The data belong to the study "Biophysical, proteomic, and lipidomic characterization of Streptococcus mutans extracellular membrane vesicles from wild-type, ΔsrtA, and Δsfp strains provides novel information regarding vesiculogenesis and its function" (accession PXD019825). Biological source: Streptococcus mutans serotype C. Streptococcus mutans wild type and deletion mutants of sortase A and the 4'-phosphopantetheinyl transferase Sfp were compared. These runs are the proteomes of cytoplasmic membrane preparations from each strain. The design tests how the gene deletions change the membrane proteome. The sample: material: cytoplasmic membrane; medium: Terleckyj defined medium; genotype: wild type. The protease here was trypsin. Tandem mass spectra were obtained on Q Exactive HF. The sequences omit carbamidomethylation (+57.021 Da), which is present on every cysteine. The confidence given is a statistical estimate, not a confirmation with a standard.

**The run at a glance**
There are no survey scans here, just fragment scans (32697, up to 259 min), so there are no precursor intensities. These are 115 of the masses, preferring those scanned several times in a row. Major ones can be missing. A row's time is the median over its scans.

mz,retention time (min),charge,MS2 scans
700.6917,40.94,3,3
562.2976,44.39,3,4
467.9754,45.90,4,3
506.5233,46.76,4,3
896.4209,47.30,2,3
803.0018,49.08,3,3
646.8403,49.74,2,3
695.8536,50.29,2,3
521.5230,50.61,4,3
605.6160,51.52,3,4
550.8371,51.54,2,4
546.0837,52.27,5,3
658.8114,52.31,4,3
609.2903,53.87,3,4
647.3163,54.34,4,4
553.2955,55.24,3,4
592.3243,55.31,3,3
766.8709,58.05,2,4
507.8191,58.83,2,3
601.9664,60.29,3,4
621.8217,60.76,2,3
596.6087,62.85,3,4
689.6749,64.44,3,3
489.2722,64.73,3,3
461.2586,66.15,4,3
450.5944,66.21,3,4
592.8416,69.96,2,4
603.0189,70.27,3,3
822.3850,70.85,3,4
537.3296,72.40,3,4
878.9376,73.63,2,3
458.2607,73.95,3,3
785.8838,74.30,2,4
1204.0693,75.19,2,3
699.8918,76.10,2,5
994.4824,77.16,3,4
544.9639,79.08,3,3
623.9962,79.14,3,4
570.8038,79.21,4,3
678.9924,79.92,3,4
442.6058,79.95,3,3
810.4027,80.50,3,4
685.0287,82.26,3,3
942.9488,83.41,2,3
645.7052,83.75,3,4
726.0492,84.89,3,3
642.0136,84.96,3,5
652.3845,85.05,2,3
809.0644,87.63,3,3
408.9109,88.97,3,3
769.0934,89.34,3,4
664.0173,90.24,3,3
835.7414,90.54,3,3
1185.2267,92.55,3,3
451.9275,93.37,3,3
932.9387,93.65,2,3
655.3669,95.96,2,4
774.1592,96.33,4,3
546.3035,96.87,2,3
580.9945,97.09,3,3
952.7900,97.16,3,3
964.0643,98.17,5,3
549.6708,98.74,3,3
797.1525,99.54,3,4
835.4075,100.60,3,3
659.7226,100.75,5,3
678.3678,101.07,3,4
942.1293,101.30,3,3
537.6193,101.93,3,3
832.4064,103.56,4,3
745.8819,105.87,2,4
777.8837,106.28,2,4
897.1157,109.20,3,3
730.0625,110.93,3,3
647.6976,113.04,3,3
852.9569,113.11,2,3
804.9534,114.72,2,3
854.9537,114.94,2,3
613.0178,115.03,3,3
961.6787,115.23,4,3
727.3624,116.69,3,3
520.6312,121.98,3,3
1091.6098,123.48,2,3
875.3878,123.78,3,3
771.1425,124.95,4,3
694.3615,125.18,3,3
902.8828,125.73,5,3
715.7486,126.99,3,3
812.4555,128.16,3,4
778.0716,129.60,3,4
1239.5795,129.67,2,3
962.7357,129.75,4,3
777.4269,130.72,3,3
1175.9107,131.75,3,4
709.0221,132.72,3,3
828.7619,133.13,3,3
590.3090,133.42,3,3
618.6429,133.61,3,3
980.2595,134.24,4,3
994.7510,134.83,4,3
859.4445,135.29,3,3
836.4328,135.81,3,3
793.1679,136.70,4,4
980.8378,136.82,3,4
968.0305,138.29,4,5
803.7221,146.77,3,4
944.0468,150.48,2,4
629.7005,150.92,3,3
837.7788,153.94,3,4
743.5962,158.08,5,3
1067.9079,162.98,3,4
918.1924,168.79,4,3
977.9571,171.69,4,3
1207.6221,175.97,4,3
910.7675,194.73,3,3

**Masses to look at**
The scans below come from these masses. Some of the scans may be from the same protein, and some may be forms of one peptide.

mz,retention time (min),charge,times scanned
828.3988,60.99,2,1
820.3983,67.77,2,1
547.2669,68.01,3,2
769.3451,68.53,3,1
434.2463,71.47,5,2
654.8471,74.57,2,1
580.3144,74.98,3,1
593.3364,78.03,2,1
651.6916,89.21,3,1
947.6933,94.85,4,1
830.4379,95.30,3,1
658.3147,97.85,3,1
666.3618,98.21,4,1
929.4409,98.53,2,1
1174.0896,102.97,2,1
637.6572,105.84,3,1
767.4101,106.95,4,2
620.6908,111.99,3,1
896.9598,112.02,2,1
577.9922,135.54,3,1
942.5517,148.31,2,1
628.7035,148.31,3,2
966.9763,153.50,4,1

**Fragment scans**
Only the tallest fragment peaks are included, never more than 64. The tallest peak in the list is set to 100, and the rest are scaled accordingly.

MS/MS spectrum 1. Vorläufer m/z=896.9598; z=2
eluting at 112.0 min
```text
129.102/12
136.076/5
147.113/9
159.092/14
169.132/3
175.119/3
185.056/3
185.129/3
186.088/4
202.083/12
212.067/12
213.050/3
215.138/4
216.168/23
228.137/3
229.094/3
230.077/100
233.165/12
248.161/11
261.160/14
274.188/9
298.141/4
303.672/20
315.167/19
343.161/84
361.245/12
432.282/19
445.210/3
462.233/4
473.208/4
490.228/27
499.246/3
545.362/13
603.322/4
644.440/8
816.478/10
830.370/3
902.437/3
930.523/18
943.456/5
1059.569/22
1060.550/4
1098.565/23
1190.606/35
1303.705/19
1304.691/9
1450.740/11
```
Candidate: DNIFIMENGDVLALTK
Confidence in the match: 0.99
Other possibilities: none in contention
Peaks accounted for: y(1)-H2O 129.102, y(1) 147.113, internal LA 185.129, a(2) 202.083, b(2)-H2O 212.067, b(2)-NH3 213.050, internal LT 215.138, b(2) 230.077, internal IF-CO 233.165, y(2) 248.161, internal IF 261.160, a(3) 315.167, b(3) 343.161, y(3) 361.245, y(4) 432.282, a(4) 462.233, b(4)-NH3 473.208, b(4) 490.228, y(5) 545.362, b(5) 603.322, y(6) 644.440, y(8) 816.478, y(9) 930.523, y(10) 1059.569, y(11) 1190.606, y(12) 1303.705

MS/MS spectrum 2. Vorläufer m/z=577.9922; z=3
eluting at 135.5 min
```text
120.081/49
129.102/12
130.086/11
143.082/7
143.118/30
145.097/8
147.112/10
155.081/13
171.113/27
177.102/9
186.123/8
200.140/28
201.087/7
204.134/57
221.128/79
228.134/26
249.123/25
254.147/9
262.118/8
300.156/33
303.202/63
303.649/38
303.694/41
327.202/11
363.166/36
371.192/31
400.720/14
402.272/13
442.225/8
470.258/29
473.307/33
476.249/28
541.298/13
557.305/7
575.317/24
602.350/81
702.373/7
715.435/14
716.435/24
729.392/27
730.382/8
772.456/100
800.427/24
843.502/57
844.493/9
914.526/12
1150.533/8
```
Candidate: TFNLVATAAAGIEAVVGK
Confidence in the match: 0.99
Other possibilities: none in contention
Peaks accounted for: imm F 120.081, y(1)-H2O 129.102, y(1)-NH3 130.086, internal AA 143.082, internal VA-CO 143.118, y(1) 147.112, internal VA 171.113, y(2)-H2O 186.123, internal NL-CO 200.140, internal EA 201.087, y(2) 204.134, a(2) 221.128, internal NL 228.134, b(2) 249.123, internal FN 262.118, internal GIE 300.156, y(3) 303.202, internal NLV 327.202, b(3) 363.166, internal AGIE 371.192, y(4) 402.272, y(5) 473.307, b(4) 476.249, b(5)-H2O 557.305, b(5) 575.317, y(6) 602.350, y(7) 715.435, b(7)-H2O 729.392, b(7)-NH3 730.382, y(8) 772.456, b(8)-H2O 800.427, y(9) 843.502, y(10) 914.526

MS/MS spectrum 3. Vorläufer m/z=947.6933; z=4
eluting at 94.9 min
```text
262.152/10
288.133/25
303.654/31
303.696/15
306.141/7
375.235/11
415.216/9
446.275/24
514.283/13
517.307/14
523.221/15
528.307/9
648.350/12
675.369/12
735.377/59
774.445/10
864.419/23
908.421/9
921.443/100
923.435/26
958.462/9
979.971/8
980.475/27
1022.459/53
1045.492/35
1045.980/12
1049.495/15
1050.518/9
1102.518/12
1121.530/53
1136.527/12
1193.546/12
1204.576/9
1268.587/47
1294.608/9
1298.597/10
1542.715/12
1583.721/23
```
Candidate: GTFIEPNEIKEYHASEIMIMCTGSQGESMAALSR
Confidence in the match: 0.90
Other possibilities: none in contention
Peaks accounted for: y(2) 262.152, b(3)-H2O 288.133, b(3) 306.141, y(3) 375.235, y(4) 446.275, y(5) 517.307, y(6) 648.350, y(7) 735.377, y(8) 864.419, y(9) 921.443, b(16)++ 923.435, b(17)++ 979.971, b(18)++ 1045.492, y(10) 1049.495, y(11) 1136.527, y(12) 1193.546, y(13) 1294.608

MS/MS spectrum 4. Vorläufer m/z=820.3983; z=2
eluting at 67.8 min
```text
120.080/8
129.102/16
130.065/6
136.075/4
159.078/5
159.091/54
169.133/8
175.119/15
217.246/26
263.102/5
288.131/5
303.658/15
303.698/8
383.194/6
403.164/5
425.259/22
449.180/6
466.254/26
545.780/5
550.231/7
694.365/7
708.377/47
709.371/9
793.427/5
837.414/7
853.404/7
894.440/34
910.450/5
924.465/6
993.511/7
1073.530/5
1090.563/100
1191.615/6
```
Candidate: FDWTPVGEPADIHR
Confidence in the match: 0.99
Other possibilities: none in contention
Peaks accounted for: imm F 120.080, imm W 159.091, y(1) 175.119, b(2) 263.102, internal WT 288.131, internal PVGE 383.194, y(3) 425.259, b(3) 449.180, y(10)++ 545.780, b(4) 550.231, y(6) 708.377, y(7) 837.414, y(8) 894.440, y(9) 993.511, y(10)-NH3 1073.530, y(10) 1090.563, y(11) 1191.615

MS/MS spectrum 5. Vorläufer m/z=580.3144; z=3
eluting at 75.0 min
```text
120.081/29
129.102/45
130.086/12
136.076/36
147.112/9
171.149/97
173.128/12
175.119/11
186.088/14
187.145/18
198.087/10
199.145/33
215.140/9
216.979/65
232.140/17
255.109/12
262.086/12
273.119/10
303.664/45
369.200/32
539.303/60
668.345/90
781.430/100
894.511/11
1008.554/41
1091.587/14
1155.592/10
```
Candidate: VVGQSIM[Oxidation]NIIEGIHGR
Confidence in the match: 0.99
Other possibilities: none in contention
Peaks accounted for: a(2) 171.149, y(1) 175.119, internal GQ 186.088, b(2) 199.145, y(2) 232.140, internal GQS-H2O 255.109, internal M[Oxidation]N 262.086, internal GQS 273.119, y(3) 369.200, y(5) 539.303, y(6) 668.345, y(7) 781.430, y(8) 894.511, y(9) 1008.554, y(10)-CH4SO 1091.587, y(10) 1155.592

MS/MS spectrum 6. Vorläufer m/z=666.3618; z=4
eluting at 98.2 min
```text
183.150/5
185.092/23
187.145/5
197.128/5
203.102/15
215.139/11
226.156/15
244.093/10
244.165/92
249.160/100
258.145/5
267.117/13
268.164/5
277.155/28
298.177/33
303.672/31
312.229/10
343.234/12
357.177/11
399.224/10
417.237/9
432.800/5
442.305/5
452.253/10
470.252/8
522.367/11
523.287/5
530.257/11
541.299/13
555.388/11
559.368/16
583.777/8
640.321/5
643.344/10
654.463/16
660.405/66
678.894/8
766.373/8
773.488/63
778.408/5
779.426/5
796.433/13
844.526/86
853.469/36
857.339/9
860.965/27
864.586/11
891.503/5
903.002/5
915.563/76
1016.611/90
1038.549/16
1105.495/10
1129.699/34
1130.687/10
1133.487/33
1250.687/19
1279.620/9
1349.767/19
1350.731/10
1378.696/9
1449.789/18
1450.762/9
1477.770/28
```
Candidate: NKEASIQSVN[Deamidated]GAIVNALRPFLYEK
Confidence in the match: 0.85
Other possibilities: none of these (prob. 0.15)
Peaks accounted for: y(2)-H2O 258.145, b(9)-H2O++ 470.252, b(5) 530.257, b(6) 643.344, y(6)-H2O 778.408, y(6) 796.433, y(15)++ 853.469, y(16)++ 903.002, y(10) 1250.687, y(11) 1349.767

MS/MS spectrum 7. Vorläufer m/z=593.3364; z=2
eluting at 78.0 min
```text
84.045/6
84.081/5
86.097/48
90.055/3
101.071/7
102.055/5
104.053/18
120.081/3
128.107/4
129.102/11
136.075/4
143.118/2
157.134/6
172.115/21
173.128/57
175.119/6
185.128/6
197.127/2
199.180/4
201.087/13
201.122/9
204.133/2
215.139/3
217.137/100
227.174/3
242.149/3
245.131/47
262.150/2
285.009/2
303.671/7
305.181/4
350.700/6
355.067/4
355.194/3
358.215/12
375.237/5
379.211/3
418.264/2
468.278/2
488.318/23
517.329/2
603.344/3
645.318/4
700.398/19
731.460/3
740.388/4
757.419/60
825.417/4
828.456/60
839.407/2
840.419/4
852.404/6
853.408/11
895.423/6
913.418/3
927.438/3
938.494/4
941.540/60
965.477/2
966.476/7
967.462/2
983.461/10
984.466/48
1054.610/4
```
Candidate: MILAGPDILSR
Confidence in the match: 0.99
Other possibilities: none in contention
Peaks accounted for: imm L/I 86.097, imm M 104.053, internal LA-CO 157.134, internal LS-CO 173.128, y(1) 175.119, internal LA 185.128, internal IL-CO 199.180, internal LS 201.122, a(2) 217.137, internal IL 227.174, internal LAG 242.149, b(2) 245.131, y(2) 262.150, y(6)++ 350.700, b(3) 358.215, y(3) 375.237, y(7)++ 379.211, y(4) 488.318, y(5) 603.344, y(6) 700.398, y(7)-NH3 740.388, y(7) 757.419, y(8) 828.456, y(9) 941.540

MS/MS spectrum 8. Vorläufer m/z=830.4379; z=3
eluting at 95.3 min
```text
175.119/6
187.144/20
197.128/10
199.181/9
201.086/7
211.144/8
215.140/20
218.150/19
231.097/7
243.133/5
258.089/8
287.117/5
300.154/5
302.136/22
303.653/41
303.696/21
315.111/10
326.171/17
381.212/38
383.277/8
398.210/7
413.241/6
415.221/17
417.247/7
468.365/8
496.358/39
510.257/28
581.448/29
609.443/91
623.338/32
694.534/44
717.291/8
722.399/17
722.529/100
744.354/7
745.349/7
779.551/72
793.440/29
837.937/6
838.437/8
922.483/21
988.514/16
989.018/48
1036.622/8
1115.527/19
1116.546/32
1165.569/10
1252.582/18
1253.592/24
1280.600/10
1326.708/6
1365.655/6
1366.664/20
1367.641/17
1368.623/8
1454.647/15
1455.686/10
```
Candidate: unidentified

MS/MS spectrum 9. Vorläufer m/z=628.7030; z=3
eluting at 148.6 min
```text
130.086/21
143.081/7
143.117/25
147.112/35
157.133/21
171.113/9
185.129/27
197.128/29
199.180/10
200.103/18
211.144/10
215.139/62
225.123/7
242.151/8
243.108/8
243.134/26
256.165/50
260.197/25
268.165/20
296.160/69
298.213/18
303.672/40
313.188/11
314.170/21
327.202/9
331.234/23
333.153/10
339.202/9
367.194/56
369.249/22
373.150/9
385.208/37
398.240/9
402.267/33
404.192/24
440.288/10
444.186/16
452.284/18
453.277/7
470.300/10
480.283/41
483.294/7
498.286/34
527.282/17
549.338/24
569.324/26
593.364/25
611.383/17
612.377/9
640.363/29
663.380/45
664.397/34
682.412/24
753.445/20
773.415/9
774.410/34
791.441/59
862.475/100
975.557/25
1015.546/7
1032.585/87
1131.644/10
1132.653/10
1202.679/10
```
Candidate: ELAAIIAAVGLAQNFAALK
Confidence in the match: 0.99
Other possibilities: none in contention
Peaks accounted for: y(1)-NH3 130.086, internal AA 143.081, internal AV-CO 143.117, y(1) 147.112, internal LA-CO 157.133, internal AV 171.113, internal LA 185.129, internal AQ 200.103, a(2) 215.139, b(2)-H2O 225.123, internal AAV 242.151, internal QN 243.108, b(2) 243.134, internal LAA 256.165, y(2) 260.197, b(3)-H2O 296.160, internal AII 298.213, internal LAQ 313.188, b(3) 314.170, y(3) 331.234, internal NFA 333.153, b(4)-H2O 367.194, internal LAAI 369.249, b(4) 385.208, y(4) 402.267, internal NFAA 404.192, b(5)-H2O 480.283, b(5) 498.286, y(5) 549.338, b(6)-H2O 593.364, b(6) 611.383, y(6) 663.380, b(7)-H2O 664.397, b(7) 682.412, b(8) 753.445, y(7)-NH3 774.410, y(7) 791.441, y(8) 862.475, y(9) 975.557, y(10)-NH3 1015.546, y(10) 1032.585, y(11) 1131.644, y(11) isotope 1132.653, y(12) 1202.679

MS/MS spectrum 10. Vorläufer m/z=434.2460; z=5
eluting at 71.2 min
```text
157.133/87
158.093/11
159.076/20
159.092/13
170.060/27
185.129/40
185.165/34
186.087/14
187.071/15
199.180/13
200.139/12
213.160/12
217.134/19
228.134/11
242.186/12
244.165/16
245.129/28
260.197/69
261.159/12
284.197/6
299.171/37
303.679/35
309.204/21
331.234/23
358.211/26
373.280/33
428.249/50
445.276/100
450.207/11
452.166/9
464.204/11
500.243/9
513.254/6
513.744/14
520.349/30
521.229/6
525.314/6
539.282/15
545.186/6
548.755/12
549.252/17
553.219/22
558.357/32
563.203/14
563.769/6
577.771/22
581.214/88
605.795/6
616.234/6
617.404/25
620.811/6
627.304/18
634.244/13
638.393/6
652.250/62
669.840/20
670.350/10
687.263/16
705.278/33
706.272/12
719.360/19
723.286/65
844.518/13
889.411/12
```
Candidate: ALVITHGHEDHIGGIPFLLK
Confidence in the match: 0.90
Other possibilities: none in contention
Peaks accounted for: a(2) 157.133, b(2) 185.129, internal IGG 228.134, y(2)-H2O 242.186, y(2) 260.197, b(3) 284.197, y(5)++ 309.204, internal IPF 358.211, y(3) 373.280, y(4) 520.349, b(11)++ 605.795, y(5) 617.404, b(14)++ 719.360, y(8) 844.518

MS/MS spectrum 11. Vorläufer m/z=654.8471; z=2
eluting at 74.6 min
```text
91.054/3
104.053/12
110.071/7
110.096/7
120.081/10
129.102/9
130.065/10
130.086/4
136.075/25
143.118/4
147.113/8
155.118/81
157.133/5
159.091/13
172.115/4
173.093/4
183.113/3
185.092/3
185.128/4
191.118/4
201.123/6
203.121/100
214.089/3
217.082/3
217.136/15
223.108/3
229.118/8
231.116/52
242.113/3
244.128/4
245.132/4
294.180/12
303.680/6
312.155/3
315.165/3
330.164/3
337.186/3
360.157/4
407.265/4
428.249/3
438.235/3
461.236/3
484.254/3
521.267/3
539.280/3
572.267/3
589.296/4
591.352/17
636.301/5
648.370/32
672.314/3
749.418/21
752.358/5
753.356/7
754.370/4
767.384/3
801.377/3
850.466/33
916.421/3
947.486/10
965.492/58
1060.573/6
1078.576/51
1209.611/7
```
Candidate: VMIDTTGPSLFK
Confidence in the match: 0.99
Other possibilities: none in contention
Peaks accounted for: imm M 104.053, imm F 120.081, y(1)-H2O 129.102, y(1)-NH3 130.086, y(1) 147.113, internal SL-H2O 183.113, internal PS 185.092, internal SL 201.123, a(2) 203.121, internal DT 217.082, internal MI-CO 217.136, internal ID 229.118, b(2) 231.116, internal GPS 242.113, internal MI 245.132, y(2) 294.180, internal IDT-H2O 312.155, internal IDT 330.164, internal MID 360.157, y(3) 407.265, y(5) 591.352, y(6) 648.370, y(7) 749.418, y(8) 850.466, y(9)-H2O 947.486, y(9) 965.492, y(10)-H2O 1060.573, y(10) 1078.576, y(11) 1209.611
Likely also present: LATAAVEDWSYYQENAK [z=3] - b(2) 185.128, b(5) 428.249, y(4) 461.236, y(5) 589.296, y(6) 752.358

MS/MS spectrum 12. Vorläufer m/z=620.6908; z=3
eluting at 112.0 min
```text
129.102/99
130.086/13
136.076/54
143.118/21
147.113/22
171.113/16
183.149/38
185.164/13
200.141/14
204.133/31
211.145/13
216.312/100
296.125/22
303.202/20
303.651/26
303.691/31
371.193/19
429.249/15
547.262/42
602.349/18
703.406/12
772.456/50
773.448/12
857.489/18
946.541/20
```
Against scan 2, this peptide measures about 128.10 Da heavier. Recurring here: that scan's y(1), y(2), y(3), y(6) and y(8). Shifted by that mass: scan 2's b(5) to 703.406 (b(6) here).
Candidate: KTFNLVATAAAGIEAVVGK
Confidence in the match: 0.90
Other possibilities: none in contention
Peaks accounted for: y(1)-H2O 129.102, y(1)-NH3 130.086, y(1) 147.113, y(2) 204.133, y(3) 303.202, internal AGIE 371.193, b(8)-H2O++ 429.249, y(6) 602.349, b(6) 703.406, y(8) 772.456, b(18)++ 857.489, b(9) 946.541

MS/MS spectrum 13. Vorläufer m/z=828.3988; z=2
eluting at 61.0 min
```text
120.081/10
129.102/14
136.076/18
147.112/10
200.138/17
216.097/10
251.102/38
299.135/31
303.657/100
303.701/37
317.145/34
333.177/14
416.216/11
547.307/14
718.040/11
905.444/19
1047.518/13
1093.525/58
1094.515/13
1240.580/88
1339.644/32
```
Candidate: TSQVFGMTQETLGEK
Confidence in the match: 0.99
Other possibilities: none in contention
Peaks accounted for: imm F 120.081, y(1)-H2O 129.102, y(1) 147.112, internal SQ 216.097, b(3)-H2O 299.135, b(3) 317.145, y(3) 333.177, b(4) 416.216, y(5) 547.307, y(8) 905.444, y(10) 1093.525, y(11) 1240.580, y(12) 1339.644

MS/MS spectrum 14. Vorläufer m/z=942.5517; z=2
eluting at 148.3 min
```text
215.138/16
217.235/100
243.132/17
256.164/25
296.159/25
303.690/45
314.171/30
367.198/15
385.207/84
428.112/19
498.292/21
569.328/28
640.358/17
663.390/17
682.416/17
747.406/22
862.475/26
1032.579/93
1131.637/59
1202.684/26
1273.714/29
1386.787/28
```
Same neutral mass as scan 9, at another charge and at about the same time. The peaks in common include that scan's b(4), b(5), b(7), y(6), y(8), y(10), y(11) and y(12).
Candidate: ELAAIIAAVGLAQNFAALK
Confidence in the match: 0.99
Other possibilities: none in contention
Peaks accounted for: a(2) 215.138, b(2) 243.132, internal LAA 256.164, b(3)-H2O 296.159, b(3) 314.171, b(4)-H2O 367.198, b(4) 385.207, b(5) 498.292, y(6) 663.390, b(7) 682.416, y(8) 862.475, y(10) 1032.579, y(11) 1131.637, y(12) 1202.684, y(13) 1273.714, y(14) 1386.787

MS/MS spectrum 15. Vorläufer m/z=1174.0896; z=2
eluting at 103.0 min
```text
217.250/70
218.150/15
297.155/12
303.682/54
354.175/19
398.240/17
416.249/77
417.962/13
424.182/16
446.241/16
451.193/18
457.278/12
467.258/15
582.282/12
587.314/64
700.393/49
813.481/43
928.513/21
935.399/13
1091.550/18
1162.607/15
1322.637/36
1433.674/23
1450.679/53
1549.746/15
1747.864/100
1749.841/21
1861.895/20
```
Candidate: GGSIGLNPTVQCAYDLLGNPTAK as its M+1 isotope
Confidence in the match: 0.95
Other possibilities: none in contention
Peaks accounted for: y(2) 218.150, b(4)-H2O 297.155, b(5)-H2O 354.175, y(4)-H2O 398.240, y(4) 416.249, b(6)-H2O 467.258, b(7)-NH3 582.282, y(6) 587.314, y(7) 700.393, y(8) 813.481, y(9) 928.513, y(11) 1162.607, y(12) 1322.637, y(13)-NH3 1433.674, y(13) 1450.679, y(14) 1549.746, y(16) 1747.864, y(17) 1861.895

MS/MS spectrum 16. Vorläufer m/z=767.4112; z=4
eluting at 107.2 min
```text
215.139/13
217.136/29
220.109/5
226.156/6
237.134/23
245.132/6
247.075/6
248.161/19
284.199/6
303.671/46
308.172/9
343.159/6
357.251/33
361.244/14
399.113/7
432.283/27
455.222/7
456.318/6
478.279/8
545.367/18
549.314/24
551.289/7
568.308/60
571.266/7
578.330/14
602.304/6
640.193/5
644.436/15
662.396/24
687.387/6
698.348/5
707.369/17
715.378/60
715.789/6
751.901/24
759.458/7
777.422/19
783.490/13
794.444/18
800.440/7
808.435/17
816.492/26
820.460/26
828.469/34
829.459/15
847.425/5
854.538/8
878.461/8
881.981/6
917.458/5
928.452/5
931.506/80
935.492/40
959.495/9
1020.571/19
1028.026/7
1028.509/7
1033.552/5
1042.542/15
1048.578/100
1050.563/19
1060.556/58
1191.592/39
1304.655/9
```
Relative to scan 1, the neutral mass is about 1273.71 Da heavier. Recurring here: that scan's y(2), y(3), y(4), y(5), y(6) and y(8).
Candidate: VHAGLAIDTGIPKDNIFIMEN[Deamidated]GDVLALTK
Confidence in the match: 0.99
Other possibilities: none in contention
Peaks accounted for: internal LT 215.139, internal IM-CO 217.136, internal PK 226.156, b(2) 237.134, internal IM 245.132, y(2) 248.161, internal VLA 284.199, b(3) 308.172, internal DNI 343.159, y(3) 361.244, y(4) 432.283, internal PKDN 455.222, b(5) 478.279, y(5) 545.367, b(6) 549.314, internal PKDNI 568.308, y(6) 644.436, b(7) 662.396, internal PKDNIF 715.378, b(15)++ 751.901, y(7) 759.458, b(8) 777.422, b(16)++ 808.435, y(8) 816.492, b(9) 878.461, b(17)++ 881.981, y(9) 931.506, b(10) 935.492, y(10)-H2O 1042.542, b(11) 1048.578, y(10) 1060.556, y(11) 1191.592, y(12) 1304.655

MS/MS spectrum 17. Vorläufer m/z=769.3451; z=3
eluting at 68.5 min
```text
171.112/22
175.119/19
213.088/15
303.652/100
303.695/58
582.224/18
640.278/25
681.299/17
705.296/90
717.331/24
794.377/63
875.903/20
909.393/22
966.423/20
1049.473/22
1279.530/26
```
Candidate: unidentified

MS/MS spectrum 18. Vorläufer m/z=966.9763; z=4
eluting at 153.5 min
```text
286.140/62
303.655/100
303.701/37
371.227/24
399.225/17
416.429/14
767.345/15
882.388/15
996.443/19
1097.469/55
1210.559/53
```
Candidate: AVDILYNEMGETFAPLKTWSQFILTNDTDFEQK
Confidence in the match: 0.60
Other possibilities: none of these (prob. 0.40)
Peaks accounted for: b(3) 286.140, a(4) 371.227, b(4) 399.225, y(6) 767.345, y(7) 882.388, y(8) 996.443, y(9) 1097.469, y(10) 1210.559

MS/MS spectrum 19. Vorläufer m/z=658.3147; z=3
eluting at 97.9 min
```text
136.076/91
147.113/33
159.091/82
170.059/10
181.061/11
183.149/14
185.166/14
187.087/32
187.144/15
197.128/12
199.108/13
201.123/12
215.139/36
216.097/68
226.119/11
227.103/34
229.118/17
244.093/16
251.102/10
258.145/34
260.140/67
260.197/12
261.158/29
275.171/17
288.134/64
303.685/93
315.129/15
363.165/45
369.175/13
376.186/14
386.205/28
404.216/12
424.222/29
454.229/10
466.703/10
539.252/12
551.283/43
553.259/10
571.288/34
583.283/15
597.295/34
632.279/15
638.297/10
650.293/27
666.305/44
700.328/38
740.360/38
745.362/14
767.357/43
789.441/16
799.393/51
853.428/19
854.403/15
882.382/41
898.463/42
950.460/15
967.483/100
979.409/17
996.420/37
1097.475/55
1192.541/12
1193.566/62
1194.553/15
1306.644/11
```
Candidate: TWSQFILTNDTDFEQK
Confidence in the match: 0.99
Other possibilities: none in contention
Peaks accounted for: y(1) 147.113, imm W 159.091, y(2)-NH3 258.145, a(2) 260.140, y(2) 275.171, b(2) 288.134, internal SQF 363.165, y(3)-H2O 386.205, y(3) 404.216, y(4) 551.283, b(5)-H2O 632.279, b(5) 650.293, y(5) 666.305, b(6)-H2O 745.362, y(6) 767.357, y(7) 882.382, y(8)-NH3 979.409, y(8) 996.420, y(9) 1097.475, y(10)-H2O 1192.541

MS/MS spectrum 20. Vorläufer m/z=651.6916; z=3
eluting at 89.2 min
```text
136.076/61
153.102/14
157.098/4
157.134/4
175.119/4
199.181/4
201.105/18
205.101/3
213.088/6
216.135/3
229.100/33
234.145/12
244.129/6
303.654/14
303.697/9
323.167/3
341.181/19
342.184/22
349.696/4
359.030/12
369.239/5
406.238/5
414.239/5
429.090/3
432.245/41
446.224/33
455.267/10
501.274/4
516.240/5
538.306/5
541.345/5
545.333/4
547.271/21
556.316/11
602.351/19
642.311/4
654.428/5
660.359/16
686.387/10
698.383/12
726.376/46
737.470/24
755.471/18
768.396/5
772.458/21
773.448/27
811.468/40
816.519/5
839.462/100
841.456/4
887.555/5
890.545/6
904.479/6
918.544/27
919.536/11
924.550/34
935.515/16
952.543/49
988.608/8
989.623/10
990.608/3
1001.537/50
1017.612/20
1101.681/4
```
Candidate: TEREPIIIPMILTPDKS
Confidence in the match: 0.90
Other possibilities: none in contention
Peaks accounted for: b(2)-H2O 213.088, y(2)-H2O 216.135, y(2) 234.145, internal PDK 341.181, internal IPM 342.184, y(4) 446.224, internal IIPM 455.267, y(9)++ 501.274, b(4) 516.240, y(5) 547.271, internal PMILT 556.316, y(6) 660.359, a(6) 698.383, b(6) 726.376, y(7) 773.448, a(7) 811.468, b(7) 839.462, y(8) 904.479, a(8) 924.550, b(8)-NH3 935.515, b(8) 952.543, y(9) 1001.537
Likely also present: RVVVSLTYVYGIGLPTSK [z=3] - y(4) 432.245, b(5) 541.345, y(5) 545.333, y(6) 602.351, b(6) 654.428, y(8) 772.458, b(8) 918.544, b(9) 1017.612

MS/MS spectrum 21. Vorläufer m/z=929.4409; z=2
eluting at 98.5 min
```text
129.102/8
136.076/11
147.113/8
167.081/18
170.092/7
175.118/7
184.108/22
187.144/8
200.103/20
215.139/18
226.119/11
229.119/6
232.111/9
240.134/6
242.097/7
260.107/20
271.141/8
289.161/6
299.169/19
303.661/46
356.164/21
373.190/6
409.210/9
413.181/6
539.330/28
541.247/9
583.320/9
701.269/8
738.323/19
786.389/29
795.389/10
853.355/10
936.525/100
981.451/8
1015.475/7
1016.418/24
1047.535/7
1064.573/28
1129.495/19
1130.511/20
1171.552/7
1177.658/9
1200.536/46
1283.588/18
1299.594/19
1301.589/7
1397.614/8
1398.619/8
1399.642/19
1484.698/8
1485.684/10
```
Candidate: QMLGQVALYDVDDFDK as its M+1 isotope
Confidence in the match: 0.99
Other possibilities: none in contention
Peaks accounted for: y(1)-H2O 129.102, imm Y 136.076, y(1) 147.113, a(2) 232.111, b(2)-H2O 242.097, b(2) 260.107, internal LGQ 299.169, b(3)-NH3 356.164, b(3) 373.190, y(3) 409.210, b(4)-NH3 413.181, b(5)-NH3 541.247, y(6) 738.323, y(7) 853.355, y(8) 1016.418, y(9) 1129.495, y(10) 1200.536, y(11) 1299.594, y(13) 1484.698

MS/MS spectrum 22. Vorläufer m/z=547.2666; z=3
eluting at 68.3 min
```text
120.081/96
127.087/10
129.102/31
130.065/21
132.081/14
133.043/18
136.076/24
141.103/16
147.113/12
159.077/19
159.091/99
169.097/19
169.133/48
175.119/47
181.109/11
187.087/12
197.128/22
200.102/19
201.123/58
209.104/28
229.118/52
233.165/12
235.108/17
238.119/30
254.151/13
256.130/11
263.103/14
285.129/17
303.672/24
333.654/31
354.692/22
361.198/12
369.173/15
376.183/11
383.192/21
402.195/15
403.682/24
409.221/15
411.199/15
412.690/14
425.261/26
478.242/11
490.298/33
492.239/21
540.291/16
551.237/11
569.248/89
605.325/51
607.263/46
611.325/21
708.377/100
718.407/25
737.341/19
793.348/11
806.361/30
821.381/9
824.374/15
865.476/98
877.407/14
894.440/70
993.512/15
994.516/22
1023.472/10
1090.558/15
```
The same neutral mass as scan 4, in a different charge state and at about the same time. The peaks in common include that scan's b(2), y(1), y(3), y(6), y(8), y(9) and y(10).
Candidate: FDWTPVGEPADIHR
Confidence in the match: 0.99
Other possibilities: none in contention
Peaks accounted for: imm F 120.081, imm W 159.091, y(1) 175.119, a(2) 235.108, internal PVG 254.151, b(2) 263.103, y(6)++ 354.692, internal PVGE 383.192, y(3) 425.261, y(4) 540.291, y(5) 611.325, y(6) 708.377, y(8)-NH3 877.407, y(8) 894.440, y(9) 993.512, y(10) 1090.558

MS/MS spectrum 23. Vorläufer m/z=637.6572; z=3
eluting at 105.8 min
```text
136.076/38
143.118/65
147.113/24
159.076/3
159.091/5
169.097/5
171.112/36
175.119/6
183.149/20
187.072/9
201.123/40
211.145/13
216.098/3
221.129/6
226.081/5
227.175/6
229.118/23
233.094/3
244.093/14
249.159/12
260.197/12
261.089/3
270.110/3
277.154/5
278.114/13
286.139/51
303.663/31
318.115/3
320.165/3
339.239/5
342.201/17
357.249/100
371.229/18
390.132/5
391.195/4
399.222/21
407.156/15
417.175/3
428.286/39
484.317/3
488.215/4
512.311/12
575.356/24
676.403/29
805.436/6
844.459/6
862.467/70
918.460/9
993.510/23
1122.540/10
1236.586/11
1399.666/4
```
Candidate: AVDILYNEMGETFAPLK
Confidence in the match: 0.99
Other possibilities: none in contention
Peaks accounted for: imm Y 136.076, a(2) 143.118, y(1) 147.113, internal GE-CO 159.076, internal AP 169.097, b(2) 171.112, internal PL-CO 183.149, internal GE 187.072, internal DI-CO 201.123, internal PL 211.145, internal NE-CO 216.098, internal NE-H2O 226.081, internal IL 227.175, internal DI 229.118, internal EM-CO 233.094, internal NE 244.093, internal LY-CO 249.159, y(2) 260.197, internal EM 261.089, internal LY 277.154, internal YN 278.114, b(3) 286.139, y(3)-H2O 339.239, internal DIL 342.201, y(3) 357.249, a(4) 371.229, internal LYN 391.195, b(4) 399.222, internal YNE 407.156, y(4) 428.286, b(5) 512.311, y(5) 575.356, y(6) 676.403, y(7) 805.436, y(8)-H2O 844.459, y(8) 862.467, b(8) 918.460, y(9) 993.510, y(10) 1122.540, y(11) 1236.586, y(12) 1399.666

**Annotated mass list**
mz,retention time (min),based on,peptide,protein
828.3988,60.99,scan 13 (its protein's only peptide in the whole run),TSQVFGMTQETLGEK,Integral membrane protein (Q8DUJ8) (rests on one peptide)
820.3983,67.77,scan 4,FDWTPVGEPADIHR,rnj
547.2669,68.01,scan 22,FDWTPVGEPADIHR,rnj
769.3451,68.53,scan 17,unlabelled,-
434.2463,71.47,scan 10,ALVITHGHEDHIGGIPFLLK,rnj
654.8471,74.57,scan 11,VMIDTTGPSLFK,THUMP domain-containing protein (Q8DVL0)
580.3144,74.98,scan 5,VVGQSIM[Oxidation]NIIEGIHGR,rnj
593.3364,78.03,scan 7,MILAGPDILSR,rnj
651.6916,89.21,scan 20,TEREPIIIPMILTPDKS,rnj
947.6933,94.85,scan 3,GTFIEPNEIKEYHASEIMIMCTGSQGESMAALSR,rnj
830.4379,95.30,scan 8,unlabelled,-
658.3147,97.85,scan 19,TWSQFILTNDTDFEQK,THUMP domain-containing protein (Q8DVL0)
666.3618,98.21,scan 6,NKEASIQSVN[Deamidated]GAIVNALRPFLYEK,rnj
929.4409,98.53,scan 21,QMLGQVALYDVDDFDK as its M+1 isotope,3-hydroxy-3-methylglutaryl coenzyme A reductase (A0AAX1K533)
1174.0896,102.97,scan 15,GGSIGLNPTVQCAYDLLGNPTAK as its M+1 isotope,3-hydroxy-3-methylglutaryl coenzyme A reductase (A0AAX1K533)
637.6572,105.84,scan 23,AVDILYNEMGETFAPLK,THUMP domain-containing protein (Q8DVL0)
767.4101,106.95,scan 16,VHAGLAIDTGIPKDNIFIMEN[Deamidated]GDVLALTK,rnj
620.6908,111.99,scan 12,KTFNLVATAAAGIEAVVGK,THUMP domain-containing protein (Q8DVL0)
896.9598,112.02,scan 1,DNIFIMENGDVLALTK,rnj
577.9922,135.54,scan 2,TFNLVATAAAGIEAVVGK,THUMP domain-containing protein (Q8DVL0)
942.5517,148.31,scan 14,ELAAIIAAVGLAQNFAALK,3-hydroxy-3-methylglutaryl coenzyme A reductase (A0AAX1K533)
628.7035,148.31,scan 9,ELAAIIAAVGLAQNFAALK,3-hydroxy-3-methylglutaryl coenzyme A reductase (A0AAX1K533)
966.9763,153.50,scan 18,AVDILYNEMGETFAPLKTWSQFILTNDTDFEQK (uncertain),"THUMP domain-containing protein (Q8DVL0), if the peptide is right"

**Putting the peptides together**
- Scans 1, 3, 4, 5, 6, 7, 10, 16, 20 and 22: 9 peptides of Ribonuclease J (rnj, A0AAX1K145). These scans cover residues 71-90, 169-182, 212-227, 279-312, 400-428, 481-491 and 520-560 of its 560 residues.
- Scans 2, 11, 12, 19 and 23: 5 peptides of THUMP domain-containing protein (SMU_472, Q8DVL0). These scans cover residues 3-21, 155-166 and 319-351 of its 384 residues. Scan 18 may belong here too.
- Scans 9, 14, 15 and 21: 3 peptides of 3-hydroxy-3-methylglutaryl coenzyme A reductase (IGS65_003485, A0AAX1K533). These scans cover residues 116-131 and 330-371 of its 427 residues.